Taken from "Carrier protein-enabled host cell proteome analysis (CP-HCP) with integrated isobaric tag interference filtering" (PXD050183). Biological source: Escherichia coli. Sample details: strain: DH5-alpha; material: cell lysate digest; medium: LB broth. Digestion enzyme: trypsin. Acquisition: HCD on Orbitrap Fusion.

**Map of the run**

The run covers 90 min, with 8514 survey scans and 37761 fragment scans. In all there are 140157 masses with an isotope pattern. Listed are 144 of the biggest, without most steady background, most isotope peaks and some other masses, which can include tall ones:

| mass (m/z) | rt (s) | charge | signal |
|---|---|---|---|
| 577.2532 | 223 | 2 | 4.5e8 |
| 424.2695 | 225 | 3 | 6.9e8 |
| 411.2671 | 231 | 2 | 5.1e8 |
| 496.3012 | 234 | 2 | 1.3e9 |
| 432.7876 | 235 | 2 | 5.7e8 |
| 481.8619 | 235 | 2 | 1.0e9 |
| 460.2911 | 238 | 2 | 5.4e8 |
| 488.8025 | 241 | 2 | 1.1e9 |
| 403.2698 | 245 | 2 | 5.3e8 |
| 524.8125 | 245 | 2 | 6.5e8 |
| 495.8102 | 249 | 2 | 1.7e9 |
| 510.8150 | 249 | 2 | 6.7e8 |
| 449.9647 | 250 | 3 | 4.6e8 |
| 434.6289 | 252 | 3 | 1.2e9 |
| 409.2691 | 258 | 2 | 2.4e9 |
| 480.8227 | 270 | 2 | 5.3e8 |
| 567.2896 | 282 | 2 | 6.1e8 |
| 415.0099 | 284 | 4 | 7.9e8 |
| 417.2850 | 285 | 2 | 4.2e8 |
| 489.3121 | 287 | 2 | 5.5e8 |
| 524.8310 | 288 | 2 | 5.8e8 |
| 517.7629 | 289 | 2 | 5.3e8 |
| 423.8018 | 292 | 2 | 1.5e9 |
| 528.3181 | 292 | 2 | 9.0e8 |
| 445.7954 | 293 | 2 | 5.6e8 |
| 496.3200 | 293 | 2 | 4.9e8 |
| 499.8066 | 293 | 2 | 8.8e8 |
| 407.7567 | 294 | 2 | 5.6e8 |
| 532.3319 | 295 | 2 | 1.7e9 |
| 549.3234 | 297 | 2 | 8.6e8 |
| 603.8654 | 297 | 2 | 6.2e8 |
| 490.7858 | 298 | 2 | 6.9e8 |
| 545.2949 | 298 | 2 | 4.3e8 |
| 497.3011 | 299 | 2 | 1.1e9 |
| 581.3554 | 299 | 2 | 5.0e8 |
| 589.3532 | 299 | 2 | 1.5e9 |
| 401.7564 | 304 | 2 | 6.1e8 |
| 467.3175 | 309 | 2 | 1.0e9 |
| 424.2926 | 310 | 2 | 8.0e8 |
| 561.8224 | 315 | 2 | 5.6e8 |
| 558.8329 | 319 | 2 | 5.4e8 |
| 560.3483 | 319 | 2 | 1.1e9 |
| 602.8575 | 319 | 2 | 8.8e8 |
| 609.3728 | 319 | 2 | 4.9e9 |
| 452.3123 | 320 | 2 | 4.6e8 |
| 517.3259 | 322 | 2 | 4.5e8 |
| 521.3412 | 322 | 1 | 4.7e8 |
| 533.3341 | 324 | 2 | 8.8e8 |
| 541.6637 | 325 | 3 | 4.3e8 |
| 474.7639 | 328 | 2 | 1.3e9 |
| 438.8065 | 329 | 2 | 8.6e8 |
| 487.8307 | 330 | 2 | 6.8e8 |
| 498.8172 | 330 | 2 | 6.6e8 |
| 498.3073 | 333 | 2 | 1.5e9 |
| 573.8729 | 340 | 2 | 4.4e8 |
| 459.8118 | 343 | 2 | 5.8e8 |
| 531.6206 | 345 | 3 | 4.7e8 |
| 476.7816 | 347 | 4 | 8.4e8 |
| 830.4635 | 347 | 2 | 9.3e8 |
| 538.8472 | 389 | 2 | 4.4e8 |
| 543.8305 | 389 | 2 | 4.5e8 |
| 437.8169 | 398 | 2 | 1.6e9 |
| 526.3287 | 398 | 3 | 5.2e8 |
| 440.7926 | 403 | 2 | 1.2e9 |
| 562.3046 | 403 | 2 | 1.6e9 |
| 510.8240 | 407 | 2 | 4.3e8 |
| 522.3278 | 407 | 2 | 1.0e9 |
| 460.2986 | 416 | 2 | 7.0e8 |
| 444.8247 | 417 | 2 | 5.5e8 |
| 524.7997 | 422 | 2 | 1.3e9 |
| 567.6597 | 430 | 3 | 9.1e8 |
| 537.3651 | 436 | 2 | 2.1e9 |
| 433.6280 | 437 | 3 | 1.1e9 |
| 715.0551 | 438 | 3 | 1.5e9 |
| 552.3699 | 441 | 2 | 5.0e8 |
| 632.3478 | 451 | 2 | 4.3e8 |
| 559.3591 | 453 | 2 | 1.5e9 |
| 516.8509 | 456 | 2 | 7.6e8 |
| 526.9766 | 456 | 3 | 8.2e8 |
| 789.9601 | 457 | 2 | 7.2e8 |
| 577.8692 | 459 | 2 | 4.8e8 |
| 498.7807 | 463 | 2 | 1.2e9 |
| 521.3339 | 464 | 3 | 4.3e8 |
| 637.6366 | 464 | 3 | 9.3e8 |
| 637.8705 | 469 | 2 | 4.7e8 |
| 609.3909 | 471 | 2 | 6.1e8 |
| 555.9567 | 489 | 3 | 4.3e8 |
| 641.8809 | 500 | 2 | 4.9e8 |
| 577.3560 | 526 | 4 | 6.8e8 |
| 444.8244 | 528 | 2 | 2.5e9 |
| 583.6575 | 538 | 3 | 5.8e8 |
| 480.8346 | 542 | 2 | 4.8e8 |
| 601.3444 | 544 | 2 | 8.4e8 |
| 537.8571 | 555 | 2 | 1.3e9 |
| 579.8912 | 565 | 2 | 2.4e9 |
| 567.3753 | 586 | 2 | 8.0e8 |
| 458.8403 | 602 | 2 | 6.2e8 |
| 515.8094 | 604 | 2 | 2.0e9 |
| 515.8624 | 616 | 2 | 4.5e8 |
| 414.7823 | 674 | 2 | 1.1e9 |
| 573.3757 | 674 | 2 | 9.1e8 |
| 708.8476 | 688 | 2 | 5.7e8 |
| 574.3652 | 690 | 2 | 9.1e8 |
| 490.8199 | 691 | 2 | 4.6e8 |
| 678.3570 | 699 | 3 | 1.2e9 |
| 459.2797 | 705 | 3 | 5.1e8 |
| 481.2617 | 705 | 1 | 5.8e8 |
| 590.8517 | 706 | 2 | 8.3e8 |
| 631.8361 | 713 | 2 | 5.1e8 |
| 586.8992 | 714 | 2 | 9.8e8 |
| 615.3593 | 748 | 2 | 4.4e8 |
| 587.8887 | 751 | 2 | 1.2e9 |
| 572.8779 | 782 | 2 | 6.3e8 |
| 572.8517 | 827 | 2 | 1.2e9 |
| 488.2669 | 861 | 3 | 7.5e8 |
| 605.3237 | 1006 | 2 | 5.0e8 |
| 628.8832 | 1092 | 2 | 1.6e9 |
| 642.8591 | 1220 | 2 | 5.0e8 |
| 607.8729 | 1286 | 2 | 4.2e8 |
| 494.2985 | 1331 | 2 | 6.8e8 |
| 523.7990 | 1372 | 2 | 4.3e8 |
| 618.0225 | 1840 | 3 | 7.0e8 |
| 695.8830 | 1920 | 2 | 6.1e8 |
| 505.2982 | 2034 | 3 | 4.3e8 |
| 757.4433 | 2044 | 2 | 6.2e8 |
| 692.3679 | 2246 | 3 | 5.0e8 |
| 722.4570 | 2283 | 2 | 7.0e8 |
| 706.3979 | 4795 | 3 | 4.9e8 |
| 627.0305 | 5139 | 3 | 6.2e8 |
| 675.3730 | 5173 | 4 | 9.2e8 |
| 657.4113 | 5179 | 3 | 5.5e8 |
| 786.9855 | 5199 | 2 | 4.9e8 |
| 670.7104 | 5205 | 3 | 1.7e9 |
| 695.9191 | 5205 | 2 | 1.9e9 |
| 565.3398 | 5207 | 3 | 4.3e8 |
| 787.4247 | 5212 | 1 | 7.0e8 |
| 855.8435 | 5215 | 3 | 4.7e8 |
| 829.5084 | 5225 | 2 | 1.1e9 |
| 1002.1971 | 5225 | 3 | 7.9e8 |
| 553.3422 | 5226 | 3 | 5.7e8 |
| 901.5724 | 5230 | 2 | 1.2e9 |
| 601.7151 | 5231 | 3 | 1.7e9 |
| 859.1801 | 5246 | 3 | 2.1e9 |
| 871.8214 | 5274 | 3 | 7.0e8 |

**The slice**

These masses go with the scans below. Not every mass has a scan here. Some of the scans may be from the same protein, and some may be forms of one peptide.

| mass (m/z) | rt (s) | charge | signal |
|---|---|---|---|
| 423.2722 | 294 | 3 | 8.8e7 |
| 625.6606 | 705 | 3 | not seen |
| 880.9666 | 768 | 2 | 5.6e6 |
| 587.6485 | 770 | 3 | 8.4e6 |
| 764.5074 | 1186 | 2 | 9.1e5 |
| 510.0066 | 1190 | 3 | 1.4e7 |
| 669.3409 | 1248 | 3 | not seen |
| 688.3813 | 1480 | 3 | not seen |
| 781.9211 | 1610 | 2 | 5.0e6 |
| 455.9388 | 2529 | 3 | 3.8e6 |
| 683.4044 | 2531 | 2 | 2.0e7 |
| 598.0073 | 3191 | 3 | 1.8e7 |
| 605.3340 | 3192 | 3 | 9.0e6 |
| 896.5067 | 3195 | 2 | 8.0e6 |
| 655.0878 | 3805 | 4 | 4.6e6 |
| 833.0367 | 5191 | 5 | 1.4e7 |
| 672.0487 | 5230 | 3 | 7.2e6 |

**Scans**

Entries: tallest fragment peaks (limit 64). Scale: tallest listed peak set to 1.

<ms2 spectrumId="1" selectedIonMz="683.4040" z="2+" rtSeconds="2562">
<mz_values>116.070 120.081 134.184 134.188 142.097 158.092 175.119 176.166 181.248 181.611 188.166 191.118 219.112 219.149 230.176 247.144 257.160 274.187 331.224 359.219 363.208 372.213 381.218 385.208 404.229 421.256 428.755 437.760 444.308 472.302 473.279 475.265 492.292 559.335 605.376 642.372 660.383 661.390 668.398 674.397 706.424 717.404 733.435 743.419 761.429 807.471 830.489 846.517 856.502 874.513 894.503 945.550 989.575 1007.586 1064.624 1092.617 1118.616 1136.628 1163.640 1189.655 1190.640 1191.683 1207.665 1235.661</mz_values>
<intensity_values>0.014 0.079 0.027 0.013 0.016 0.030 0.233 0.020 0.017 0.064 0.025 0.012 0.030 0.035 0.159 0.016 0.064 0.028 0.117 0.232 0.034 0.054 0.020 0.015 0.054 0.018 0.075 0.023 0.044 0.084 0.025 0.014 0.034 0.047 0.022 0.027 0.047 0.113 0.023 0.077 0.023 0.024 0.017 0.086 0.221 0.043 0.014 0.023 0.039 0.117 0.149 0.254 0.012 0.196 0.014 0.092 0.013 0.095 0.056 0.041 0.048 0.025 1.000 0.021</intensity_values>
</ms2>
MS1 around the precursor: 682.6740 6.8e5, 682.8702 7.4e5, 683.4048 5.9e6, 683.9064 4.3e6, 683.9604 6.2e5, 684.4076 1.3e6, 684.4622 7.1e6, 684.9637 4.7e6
Possible sequences:
  (tmt)-EISTTIAFVR 0.99
From: Pyruvate dehydrogenase E1 component (aceE, P0AFG9)
Ions assigned:
ion	m/z
imm(F)	120.081
y1-NH3	158.092
y1	175.119
internal AF-CO	191.118
internal AF	219.112
internal FV-CO	219.149
internal FV	247.144
y2-NH3	257.160
y2	274.187
b1	359.219
y3-NH3	404.229
y3	421.256
a2	444.308
b2	472.302
y4-NH3	475.265
y4	492.292
b3	559.335
y5	605.376
b4-H2O	642.372
b4	660.383
p-H2O²⁺	674.397
y6	706.424
b5-H2O	743.419
b5	761.429
y7	807.471
a6	846.517
b6-H2O	856.502
b6	874.513
y8	894.503
b7	945.550
y9-H2O	989.575
y9	1007.586
a8	1064.624
b8	1092.617
b9	1191.683

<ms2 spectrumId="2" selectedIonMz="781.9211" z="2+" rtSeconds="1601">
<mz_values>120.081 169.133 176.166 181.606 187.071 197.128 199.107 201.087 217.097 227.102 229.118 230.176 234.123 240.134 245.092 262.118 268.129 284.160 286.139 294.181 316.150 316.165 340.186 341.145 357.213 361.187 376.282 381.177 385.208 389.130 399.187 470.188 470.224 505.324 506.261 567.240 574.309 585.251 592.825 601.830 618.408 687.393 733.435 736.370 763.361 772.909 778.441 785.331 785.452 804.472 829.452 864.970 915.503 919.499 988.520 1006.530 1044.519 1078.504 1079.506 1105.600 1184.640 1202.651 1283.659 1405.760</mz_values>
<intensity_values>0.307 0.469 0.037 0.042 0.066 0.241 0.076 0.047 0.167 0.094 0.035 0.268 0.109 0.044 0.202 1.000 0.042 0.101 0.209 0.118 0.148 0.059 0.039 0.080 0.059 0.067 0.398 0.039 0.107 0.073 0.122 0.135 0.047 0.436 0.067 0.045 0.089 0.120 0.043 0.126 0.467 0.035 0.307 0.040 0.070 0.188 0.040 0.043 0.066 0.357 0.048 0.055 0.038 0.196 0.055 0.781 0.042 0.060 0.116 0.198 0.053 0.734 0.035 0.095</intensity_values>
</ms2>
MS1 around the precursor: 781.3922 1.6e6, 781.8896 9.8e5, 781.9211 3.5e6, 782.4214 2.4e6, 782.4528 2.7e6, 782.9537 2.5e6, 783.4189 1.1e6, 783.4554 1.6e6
Possible sequences:
  FNVPVSDADIEK(tmt) 0.99
From: Pyruvate dehydrogenase E1 component (aceE, P0AFG9)
Ions assigned:
ion	m/z
imm(F)	120.081
internal VP-CO	169.133
internal DA	187.071
internal VP	197.128
internal DI	229.118
a2	234.123
b2-NH3	245.092
b2	262.118
internal PVS	284.160
b3	361.187
y1	376.282
internal SDAD	389.130
internal PVSD	399.187
internal PVSDA	470.224
y2	505.324
internal PVSDAD	585.251
y9-H2O²⁺	592.825
y9²⁺	601.830
y3	618.408
y4	733.435
p-H2O²⁺	772.909
y5	804.472
y6	919.499
y7-H2O	988.520
y7	1006.530
y8	1105.600
y9-H2O	1184.640
y9	1202.651

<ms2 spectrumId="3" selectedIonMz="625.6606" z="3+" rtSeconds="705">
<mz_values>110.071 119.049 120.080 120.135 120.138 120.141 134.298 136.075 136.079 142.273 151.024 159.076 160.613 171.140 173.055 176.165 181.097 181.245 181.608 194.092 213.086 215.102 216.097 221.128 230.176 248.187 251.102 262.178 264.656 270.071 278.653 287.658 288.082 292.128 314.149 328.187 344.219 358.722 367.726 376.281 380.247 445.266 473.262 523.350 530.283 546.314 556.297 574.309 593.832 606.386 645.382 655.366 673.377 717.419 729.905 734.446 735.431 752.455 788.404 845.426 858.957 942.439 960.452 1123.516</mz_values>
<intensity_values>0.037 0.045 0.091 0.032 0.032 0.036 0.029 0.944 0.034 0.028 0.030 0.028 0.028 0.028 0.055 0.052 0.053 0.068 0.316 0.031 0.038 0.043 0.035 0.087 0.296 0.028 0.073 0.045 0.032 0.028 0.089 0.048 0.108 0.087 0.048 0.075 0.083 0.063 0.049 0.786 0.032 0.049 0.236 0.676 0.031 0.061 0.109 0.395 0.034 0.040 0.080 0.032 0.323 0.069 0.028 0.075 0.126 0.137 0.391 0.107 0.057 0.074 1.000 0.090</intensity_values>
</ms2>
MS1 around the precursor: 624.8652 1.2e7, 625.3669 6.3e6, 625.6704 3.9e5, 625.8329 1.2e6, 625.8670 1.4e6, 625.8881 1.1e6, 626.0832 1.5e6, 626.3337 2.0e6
Possible sequences:
  (tmt)-NETVDGDYQTFK(tmt) 0.99
From: Pyruvate dehydrogenase E1 component (aceE, P0AFG9)
Ions assigned:
ion	m/z
imm(F)	120.080
imm(Y)	136.075
internal DG	173.055
y2²⁺	262.178
b1	344.219
y4-H2O²⁺	367.726
y1	376.281
a2	445.266
b2	473.262
y2	523.350
a3	546.314
b3-H2O	556.297
b3	574.309
y3-H2O	606.386
a4	645.382
b4-H2O	655.366
b4	673.377
y4-H2O	734.446
y4-NH3	735.431
y4	752.455
b5	788.404
b6	845.426
b7-H2O	942.439
b7	960.452
b8	1123.516

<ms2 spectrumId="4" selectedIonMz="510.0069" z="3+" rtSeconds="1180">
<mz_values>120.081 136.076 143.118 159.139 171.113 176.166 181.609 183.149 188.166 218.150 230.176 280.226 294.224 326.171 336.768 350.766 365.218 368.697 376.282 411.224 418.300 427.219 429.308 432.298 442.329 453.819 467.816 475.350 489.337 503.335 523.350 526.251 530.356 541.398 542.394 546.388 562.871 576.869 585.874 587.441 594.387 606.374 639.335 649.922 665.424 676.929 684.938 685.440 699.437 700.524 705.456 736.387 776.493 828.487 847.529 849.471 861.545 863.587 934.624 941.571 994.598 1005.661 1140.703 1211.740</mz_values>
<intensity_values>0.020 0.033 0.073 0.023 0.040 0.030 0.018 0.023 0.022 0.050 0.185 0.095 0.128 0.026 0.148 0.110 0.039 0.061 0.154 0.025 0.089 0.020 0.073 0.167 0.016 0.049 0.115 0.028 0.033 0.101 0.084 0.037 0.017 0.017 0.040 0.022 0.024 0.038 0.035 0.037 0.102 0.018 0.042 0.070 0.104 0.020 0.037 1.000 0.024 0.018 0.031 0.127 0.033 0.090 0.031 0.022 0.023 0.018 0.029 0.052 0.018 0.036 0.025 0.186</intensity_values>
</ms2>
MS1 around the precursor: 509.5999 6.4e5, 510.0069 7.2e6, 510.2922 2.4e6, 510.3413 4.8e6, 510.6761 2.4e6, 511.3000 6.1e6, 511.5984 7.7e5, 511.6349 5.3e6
Possible sequences:
  (tmt)-K(tmt)IYAAFK(tmt) 0.99
From: Pyruvate dehydrogenase E1 component (aceE, P0AFG9)
Ions assigned:
ion	m/z
imm(F)	120.081
imm(Y)	136.076
b1²⁺	294.224
b2²⁺	350.766
y1	376.282
b3²⁺	432.298
b4²⁺	467.816
b5²⁺	503.335
y2	523.350
b6²⁺	576.869
b1	587.441
y3	594.387
y4	665.424
b2	700.524
y5	828.487
b3	863.587
b4	934.624
y6	941.571
b5	1005.661

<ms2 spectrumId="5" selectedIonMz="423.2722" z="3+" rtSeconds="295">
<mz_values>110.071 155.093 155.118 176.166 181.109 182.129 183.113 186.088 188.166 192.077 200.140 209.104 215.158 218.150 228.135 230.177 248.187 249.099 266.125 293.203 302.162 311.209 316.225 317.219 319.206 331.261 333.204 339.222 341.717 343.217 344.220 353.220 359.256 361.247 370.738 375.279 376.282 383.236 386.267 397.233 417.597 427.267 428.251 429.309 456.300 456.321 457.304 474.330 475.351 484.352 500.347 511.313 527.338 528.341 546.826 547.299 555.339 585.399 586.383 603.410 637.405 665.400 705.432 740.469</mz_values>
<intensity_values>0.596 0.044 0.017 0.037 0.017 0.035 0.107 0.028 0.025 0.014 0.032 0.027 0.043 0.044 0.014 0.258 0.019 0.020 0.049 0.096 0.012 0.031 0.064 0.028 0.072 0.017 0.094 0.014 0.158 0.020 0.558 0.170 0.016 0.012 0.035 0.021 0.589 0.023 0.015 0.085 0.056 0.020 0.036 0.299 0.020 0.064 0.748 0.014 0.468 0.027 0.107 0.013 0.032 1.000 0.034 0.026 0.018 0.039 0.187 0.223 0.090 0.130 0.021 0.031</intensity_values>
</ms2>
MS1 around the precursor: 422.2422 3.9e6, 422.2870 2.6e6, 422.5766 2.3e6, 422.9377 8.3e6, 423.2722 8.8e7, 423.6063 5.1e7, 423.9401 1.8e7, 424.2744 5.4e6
Possible sequences:
  (tmt)-NIAHQVK(tmt) 0.99
From: Pyruvate dehydrogenase E1 component (aceE, P0AFG9)
Ions assigned:
ion	m/z
imm(H)	110.071
internal AH-CO	181.109
internal QV-CO	200.140
internal AH	209.104
internal QV	228.135
a1	316.225
b4²⁺	333.204
b1	344.220
y1-NH3	359.256
y4²⁺	370.738
y1	376.282
b5²⁺	397.233
p-NH3³⁺	417.597
a2	429.309
b2	457.304
y2	475.351
a3	500.347
b3-NH3	511.313
b3	528.341
y3-H2O	585.399
y3-NH3	586.383
y3	603.410
a4	637.405
b4	665.400
y4	740.469

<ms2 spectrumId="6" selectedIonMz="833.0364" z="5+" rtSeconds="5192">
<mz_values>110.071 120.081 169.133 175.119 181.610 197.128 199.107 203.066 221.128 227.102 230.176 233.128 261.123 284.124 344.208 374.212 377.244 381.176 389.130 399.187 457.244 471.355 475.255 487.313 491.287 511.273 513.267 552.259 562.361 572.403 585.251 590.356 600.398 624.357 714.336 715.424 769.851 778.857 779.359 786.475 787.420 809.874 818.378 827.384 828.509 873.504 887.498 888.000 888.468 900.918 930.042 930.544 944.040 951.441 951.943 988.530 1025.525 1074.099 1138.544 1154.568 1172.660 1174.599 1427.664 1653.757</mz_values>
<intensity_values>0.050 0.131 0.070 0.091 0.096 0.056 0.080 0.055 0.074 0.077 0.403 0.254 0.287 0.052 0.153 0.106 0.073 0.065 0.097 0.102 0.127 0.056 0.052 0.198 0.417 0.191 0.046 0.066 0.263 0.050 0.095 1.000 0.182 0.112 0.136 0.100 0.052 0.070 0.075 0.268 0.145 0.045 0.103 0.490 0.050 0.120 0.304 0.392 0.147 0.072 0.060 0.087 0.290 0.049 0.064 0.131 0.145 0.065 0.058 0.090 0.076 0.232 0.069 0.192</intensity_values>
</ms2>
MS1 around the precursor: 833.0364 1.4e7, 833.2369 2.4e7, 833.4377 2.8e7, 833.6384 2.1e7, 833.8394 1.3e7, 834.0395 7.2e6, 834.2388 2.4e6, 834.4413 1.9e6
Possible sequences:
  (tmt)-FNVPVSDADIEK(tmt)LPYITFPEGSEEHTYLHAQR 0.99
From: Pyruvate dehydrogenase E1 component (aceE, P0AFG9)
Ions assigned:
ion	m/z
imm(H)	110.071
imm(F)	120.081
internal VP-CO	169.133
y1	175.119
internal VP	197.128
internal PE-CO	199.107
internal SD	203.066
internal PE	227.102
internal PY-CO	233.128
internal PY	261.123
internal PEG	284.124
y3	374.212
internal SDAD	389.130
internal PVSD	399.187
internal PYIT	475.255
y4	511.273
y8²⁺	513.267
internal PVSDAD	585.251
b3	590.356
y5	624.357
y12²⁺	714.336
y13-H2O²⁺	769.851
y13²⁺	778.857
y13²⁺ 13C	779.359
b5	786.475
y6	787.420
y14-H2O²⁺	818.378
y14²⁺	827.384
b6	873.504
b12²⁺	887.498
b12²⁺ 13C	888.000
y7	888.468
y15²⁺	900.918
b13²⁺	944.040
y16²⁺	951.441
y16²⁺ 13C	951.943
b7	988.530
y8	1025.525
b15²⁺	1074.099
y9	1154.568
b9	1174.599
y12	1427.664
y14	1653.757

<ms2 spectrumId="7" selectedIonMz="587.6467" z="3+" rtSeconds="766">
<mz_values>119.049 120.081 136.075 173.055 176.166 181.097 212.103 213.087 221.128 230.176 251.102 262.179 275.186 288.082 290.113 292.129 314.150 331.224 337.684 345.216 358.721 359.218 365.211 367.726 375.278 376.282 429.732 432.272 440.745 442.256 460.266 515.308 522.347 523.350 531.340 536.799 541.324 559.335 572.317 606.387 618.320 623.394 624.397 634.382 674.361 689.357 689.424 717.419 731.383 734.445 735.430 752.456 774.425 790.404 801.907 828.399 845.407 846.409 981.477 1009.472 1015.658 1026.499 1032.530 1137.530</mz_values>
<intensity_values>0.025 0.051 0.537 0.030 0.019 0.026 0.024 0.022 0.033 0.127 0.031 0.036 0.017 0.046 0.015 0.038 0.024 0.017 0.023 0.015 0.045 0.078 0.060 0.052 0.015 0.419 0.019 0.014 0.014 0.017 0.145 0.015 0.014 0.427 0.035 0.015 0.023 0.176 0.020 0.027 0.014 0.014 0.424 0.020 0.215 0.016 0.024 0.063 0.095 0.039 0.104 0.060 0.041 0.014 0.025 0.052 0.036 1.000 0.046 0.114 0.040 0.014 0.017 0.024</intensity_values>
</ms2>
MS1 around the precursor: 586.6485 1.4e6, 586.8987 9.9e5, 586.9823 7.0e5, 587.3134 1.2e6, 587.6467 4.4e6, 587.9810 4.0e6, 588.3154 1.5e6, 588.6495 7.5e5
Against scan 3, this peptide measures about 114.04 Da lighter. The peaks in common include scan 3's y1, y2, y2²⁺ and y4. Shifted by that mass: that scan's b2 to 359.218 (b1 here), b3 to 460.266 (b2 here), b4 to 559.335 (b3 here), b5 to 674.361 (b4 here), b6 to 731.383 (b5 here).
Possible sequences:
  (tmt)-ETVDGDYQTFK(tmt) 0.99
From: Pyruvate dehydrogenase E1 component (aceE, P0AFG9)
Ions assigned:
ion	m/z
imm(F)	120.081
imm(Y)	136.075
internal DG	173.055
y2²⁺	262.179
a1	331.224
b1	359.218
y4-H2O²⁺	367.726
y1	376.282
a2	432.272
b2-H2O	442.256
b2	460.266
y2	523.350
a3	531.340
b3-H2O	541.324
b3	559.335
y3-H2O	606.387
y3	624.397
b4	674.361
b5	731.383
y4-H2O	734.445
y4-NH3	735.430
y4	752.456
b6-H2O	828.399
b6	846.409
a7	981.477
b7	1009.472
b8	1137.530

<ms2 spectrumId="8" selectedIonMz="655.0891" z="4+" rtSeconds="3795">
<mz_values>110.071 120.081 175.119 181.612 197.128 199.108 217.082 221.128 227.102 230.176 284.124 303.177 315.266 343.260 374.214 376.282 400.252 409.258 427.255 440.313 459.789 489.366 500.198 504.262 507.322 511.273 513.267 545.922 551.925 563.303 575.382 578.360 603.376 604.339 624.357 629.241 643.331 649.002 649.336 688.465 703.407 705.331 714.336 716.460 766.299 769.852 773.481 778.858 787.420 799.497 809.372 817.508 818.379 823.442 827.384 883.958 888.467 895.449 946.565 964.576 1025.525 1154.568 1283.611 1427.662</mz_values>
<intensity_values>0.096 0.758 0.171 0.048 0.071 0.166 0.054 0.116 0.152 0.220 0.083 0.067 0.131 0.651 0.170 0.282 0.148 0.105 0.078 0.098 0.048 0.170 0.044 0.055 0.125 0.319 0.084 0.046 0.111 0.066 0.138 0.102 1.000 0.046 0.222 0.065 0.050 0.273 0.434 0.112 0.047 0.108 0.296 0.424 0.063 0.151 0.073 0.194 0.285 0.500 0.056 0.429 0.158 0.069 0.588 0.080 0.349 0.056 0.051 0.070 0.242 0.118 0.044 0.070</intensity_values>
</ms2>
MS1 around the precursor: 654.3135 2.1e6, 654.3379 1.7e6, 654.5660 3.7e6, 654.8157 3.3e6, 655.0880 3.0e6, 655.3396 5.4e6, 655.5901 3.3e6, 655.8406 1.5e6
Compared with scan 6, the neutral mass is about 1543.82 Da lighter. Recurring here: scan 6's y7, y8, y8²⁺, y9, y12, y12²⁺, y13²⁺ and y14²⁺.
Possible sequences:
  (tmt)-LPYITFPEGSEEHTYLHAQR 0.99
From: Pyruvate dehydrogenase E1 component (aceE, P0AFG9)
Ions assigned:
ion	m/z
imm(H)	110.071
imm(F)	120.081
y1	175.119
internal PE-CO	199.108
internal SE	217.082
internal PE	227.102
internal PEG	284.124
y2	303.177
y3	374.214
internal PEGSE	500.198
y8-H2O²⁺	504.262
y4	511.273
y8²⁺	513.267
y14³⁺	551.925
y5	624.357
internal PEGSEE	629.241
y12-H2O²⁺	705.331
y12²⁺	714.336
b4	716.460
y13-H2O²⁺	769.852
y13²⁺	778.858
y6	787.420
b5-H2O	799.497
b5	817.508
y14-H2O²⁺	818.379
y14²⁺	827.384
y7	888.467
b6-H2O	946.565
b6	964.576
y8	1025.525
y9	1154.568
y10	1283.611
y12	1427.662

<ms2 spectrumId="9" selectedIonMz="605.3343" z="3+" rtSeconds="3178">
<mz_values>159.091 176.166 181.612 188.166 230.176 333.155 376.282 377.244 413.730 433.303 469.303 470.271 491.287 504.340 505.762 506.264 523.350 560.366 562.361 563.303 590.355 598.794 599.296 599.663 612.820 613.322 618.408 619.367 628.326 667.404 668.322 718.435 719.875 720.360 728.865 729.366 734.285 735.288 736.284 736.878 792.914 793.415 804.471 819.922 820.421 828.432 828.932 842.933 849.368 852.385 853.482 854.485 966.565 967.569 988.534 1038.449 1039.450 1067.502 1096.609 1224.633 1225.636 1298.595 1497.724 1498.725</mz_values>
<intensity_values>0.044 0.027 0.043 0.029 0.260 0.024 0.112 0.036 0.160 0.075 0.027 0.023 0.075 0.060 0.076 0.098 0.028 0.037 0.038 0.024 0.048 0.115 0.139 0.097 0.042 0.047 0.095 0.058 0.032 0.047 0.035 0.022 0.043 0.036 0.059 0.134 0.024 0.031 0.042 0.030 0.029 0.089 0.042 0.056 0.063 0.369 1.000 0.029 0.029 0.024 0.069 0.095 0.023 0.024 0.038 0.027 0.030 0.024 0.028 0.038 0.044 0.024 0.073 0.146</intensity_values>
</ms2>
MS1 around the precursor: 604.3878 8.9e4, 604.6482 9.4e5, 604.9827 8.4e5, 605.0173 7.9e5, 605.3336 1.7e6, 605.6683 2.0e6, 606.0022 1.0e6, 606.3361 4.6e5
Possible sequences:
  (tmt)-FNVPVSDADIEK(tmt), carrying a sodium ion in place of a proton (+21.982 Da) at an undetermined site 0.40
  another sequence or form 0.60
From: Pyruvate dehydrogenase E1 component (aceE, P0AFG9), if the peptide is right
Ions assigned:
ion	m/z
y1	376.282
b1	377.244
b2	491.287
y7-H2O²⁺	505.762
a3	562.361
b3	590.355
p-NH3³⁺	599.663
y9²⁺	612.820
y9²⁺ 13C	613.322
y3	618.408
y5	804.471
y9	1224.633
y9 13C	1225.636

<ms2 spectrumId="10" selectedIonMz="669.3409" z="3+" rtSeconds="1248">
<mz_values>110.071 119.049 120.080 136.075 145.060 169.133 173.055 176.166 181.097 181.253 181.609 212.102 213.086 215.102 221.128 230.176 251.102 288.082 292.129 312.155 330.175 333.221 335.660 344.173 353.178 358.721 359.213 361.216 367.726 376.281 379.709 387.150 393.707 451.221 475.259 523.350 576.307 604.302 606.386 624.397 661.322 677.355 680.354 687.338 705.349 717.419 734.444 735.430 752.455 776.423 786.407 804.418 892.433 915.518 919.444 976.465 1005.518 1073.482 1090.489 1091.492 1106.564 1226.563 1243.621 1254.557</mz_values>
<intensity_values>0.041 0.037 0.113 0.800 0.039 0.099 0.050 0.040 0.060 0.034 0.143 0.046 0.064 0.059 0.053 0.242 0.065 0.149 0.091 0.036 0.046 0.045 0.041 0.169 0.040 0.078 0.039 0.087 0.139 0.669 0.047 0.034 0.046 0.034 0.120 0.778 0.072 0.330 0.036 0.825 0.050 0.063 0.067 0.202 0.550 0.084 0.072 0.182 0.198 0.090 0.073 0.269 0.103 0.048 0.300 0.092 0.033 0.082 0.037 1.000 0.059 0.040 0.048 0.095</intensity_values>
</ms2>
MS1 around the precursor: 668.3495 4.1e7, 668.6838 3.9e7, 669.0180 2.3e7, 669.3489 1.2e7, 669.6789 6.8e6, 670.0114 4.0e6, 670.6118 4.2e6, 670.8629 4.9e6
Relative to scan 3, this peptide measures about 131.04 Da heavier. Shared peaks include scan 3's y1, y2 and y4. Shifted by that mass: scan 3's b1 to 475.259 (b2 here), b2 to 604.302 (b3 here), b3 to 705.349 (b4 here), b4 to 804.418 (b5 here), b5 to 919.444 (b6 here).
Possible sequences:
  (tmt)-MNETVDGDYQTFK(tmt) 0.99
From: Pyruvate dehydrogenase E1 component (aceE, P0AFG9)
Ions assigned:
ion	m/z
imm(F)	120.080
imm(Y)	136.075
internal DG-CO	145.060
internal DG	173.055
internal VD	215.102
internal DGD	288.082
internal YQ	292.129
a1	333.221
b1	361.216
y4-H2O²⁺	367.726
y1	376.281
b2	475.259
y2	523.350
a3	576.307
b3	604.302
y3-H2O	606.386
y3	624.397
a4	677.355
b4-H2O	687.338
b4	705.349
y4-H2O	734.444
y4-NH3	735.430
y4	752.455
a5	776.423
b5-H2O	786.407
b5	804.418
y5	915.518
b6	919.444
b7	976.465
b8-H2O	1073.482
b8	1091.492
a9	1226.563
b9	1254.557

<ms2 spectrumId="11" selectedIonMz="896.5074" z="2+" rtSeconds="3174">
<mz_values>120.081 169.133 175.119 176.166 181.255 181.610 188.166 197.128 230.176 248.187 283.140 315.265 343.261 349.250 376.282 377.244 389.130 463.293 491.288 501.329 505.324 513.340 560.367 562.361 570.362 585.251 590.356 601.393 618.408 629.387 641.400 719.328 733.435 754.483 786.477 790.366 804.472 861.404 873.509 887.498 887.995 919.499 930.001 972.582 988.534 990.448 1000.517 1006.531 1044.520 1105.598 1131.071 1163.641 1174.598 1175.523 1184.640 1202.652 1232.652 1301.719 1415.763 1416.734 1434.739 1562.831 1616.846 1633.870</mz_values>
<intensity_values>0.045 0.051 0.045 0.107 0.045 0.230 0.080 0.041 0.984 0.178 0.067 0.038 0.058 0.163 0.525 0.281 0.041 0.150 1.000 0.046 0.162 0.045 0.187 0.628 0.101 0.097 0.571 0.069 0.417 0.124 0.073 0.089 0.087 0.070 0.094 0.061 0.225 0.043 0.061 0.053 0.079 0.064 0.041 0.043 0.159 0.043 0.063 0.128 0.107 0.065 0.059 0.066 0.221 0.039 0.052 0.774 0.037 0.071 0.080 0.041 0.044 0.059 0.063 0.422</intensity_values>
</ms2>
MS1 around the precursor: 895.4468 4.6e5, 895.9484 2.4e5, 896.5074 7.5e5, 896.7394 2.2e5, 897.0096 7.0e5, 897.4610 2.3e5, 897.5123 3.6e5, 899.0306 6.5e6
Relative to scan 2, the neutral mass is about 229.17 Da heavier. Shared peaks include that scan's y2, y3, y4, y5, y6, y7, y8 and y9. Shifted by that mass: scan 2's b2 to 491.288, b3 to 590.356.
Possible sequences:
  (tmt)-FNVPVSDADIEK(tmt) 0.99
From: Pyruvate dehydrogenase E1 component (aceE, P0AFG9)
Ions assigned:
ion	m/z
imm(F)	120.081
internal VP-CO	169.133
internal VP	197.128
a1	349.250
y1	376.282
b1	377.244
internal SDAD	389.130
a2	463.293
b2	491.288
y2	505.324
a3	562.361
internal PVSDAD	585.251
b3	590.356
y3	618.408
y4	733.435
b5	786.477
y5	804.472
b6	873.509
p-H2O²⁺	887.498
p-NH3²⁺	887.995
y6	919.499
b7	988.534
y7	1006.531
y8	1105.598
b9	1174.598
y9-H2O	1184.640
y9	1202.652
y10	1301.719
y11	1415.763
b11	1416.734

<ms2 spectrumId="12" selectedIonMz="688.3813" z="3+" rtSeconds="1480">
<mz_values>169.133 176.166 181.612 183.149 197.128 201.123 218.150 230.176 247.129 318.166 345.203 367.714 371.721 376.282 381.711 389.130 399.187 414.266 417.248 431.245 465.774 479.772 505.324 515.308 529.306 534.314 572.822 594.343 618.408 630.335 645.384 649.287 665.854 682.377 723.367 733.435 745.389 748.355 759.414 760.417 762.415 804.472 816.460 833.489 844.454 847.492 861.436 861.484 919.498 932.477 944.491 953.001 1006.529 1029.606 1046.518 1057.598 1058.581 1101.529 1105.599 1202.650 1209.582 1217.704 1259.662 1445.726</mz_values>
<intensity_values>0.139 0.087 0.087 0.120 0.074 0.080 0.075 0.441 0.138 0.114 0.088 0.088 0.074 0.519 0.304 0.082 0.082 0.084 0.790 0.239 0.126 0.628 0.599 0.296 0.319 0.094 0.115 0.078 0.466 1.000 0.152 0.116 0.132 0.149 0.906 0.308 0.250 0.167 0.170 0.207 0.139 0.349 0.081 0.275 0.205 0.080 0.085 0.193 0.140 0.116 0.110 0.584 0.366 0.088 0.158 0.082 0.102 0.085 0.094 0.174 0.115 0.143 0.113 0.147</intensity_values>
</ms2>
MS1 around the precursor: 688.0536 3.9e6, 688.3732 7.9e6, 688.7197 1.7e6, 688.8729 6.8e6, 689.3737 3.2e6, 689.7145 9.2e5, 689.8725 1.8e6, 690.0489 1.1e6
Against scan 11, the neutral mass is about 271.12 Da heavier. Recurring here: that scan's y2, y3, y4, y5, y6, y7, y8 and y9. Moved by the same mass: scan 11's b2 to 762.415 (b4 here), b3 to 861.484 (b5 here), b5 to 1057.598 (b7 here), b7 to 1259.662 (b9 here), b9 to 1445.726 (b11 here).
Possible sequences:
  (tmt)-DRFNVPVSDADIEK(tmt) 0.99
From: Pyruvate dehydrogenase E1 component (aceE, P0AFG9)
Ions assigned:
ion	m/z
internal VP-CO	169.133
internal VP	197.128
b1	345.203
y1	376.282
b4²⁺	381.711
internal SDAD	389.130
internal PVSD	399.187
b5²⁺	431.245
b6²⁺	479.772
y2	505.324
b7²⁺	529.306
b8²⁺	572.822
y3	618.408
b9²⁺	630.335
b10²⁺	665.854
p-H2O³⁺	682.377
b11²⁺	723.367
y4	733.435
b4-NH3	745.389
b4	762.415
y5	804.472
a5	833.489
b5-NH3	844.454
b5	861.484
y6	919.498
y7	1006.529
a7	1029.606
b7	1057.598
y8	1105.599
y9	1202.650
b9	1259.662
b11	1445.726

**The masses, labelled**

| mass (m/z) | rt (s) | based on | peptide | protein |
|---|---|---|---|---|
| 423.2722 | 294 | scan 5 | (tmt)-NIAHQVK(tmt) | aceE |
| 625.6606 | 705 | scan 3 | (tmt)-NETVDGDYQTFK(tmt) | aceE |
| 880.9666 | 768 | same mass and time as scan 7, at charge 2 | (tmt)-ETVDGDYQTFK(tmt) | aceE |
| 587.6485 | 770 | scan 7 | (tmt)-ETVDGDYQTFK(tmt) | aceE |
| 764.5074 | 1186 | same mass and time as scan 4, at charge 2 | (tmt)-K(tmt)IYAAFK(tmt) | aceE |
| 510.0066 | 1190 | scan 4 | (tmt)-K(tmt)IYAAFK(tmt) | aceE |
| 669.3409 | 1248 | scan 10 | (tmt)-MNETVDGDYQTFK(tmt) | aceE |
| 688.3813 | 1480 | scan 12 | (tmt)-DRFNVPVSDADIEK(tmt) | aceE |
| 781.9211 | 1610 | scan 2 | FNVPVSDADIEK(tmt) | aceE |
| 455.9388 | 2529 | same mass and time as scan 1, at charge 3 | (tmt)-EISTTIAFVR | aceE |
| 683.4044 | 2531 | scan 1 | (tmt)-EISTTIAFVR | aceE |
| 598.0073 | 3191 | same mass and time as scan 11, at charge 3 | (tmt)-FNVPVSDADIEK(tmt) | aceE |
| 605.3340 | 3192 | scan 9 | (tmt)-FNVPVSDADIEK(tmt) and a sodium ion in place of a proton (+21.982 Da), position not fixed by the fragments (only a guess) | aceE, if the peptide is right |
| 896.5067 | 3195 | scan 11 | (tmt)-FNVPVSDADIEK(tmt) | aceE |
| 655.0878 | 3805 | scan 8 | (tmt)-LPYITFPEGSEEHTYLHAQR | aceE |
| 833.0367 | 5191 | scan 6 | (tmt)-FNVPVSDADIEK(tmt)LPYITFPEGSEEHTYLHAQR | aceE |
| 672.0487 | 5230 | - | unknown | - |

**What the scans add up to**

- Scans 1, 2, 3, 4, 5, 6, 7, 8, 10, 11 and 12: 10 peptides of Pyruvate dehydrogenase E1 component (aceE, P0AFG9). These scans cover residues 315-327, 369-375, 405-411, 423-456 and 492-501 of its 887 residues. Scan 9 may belong here too.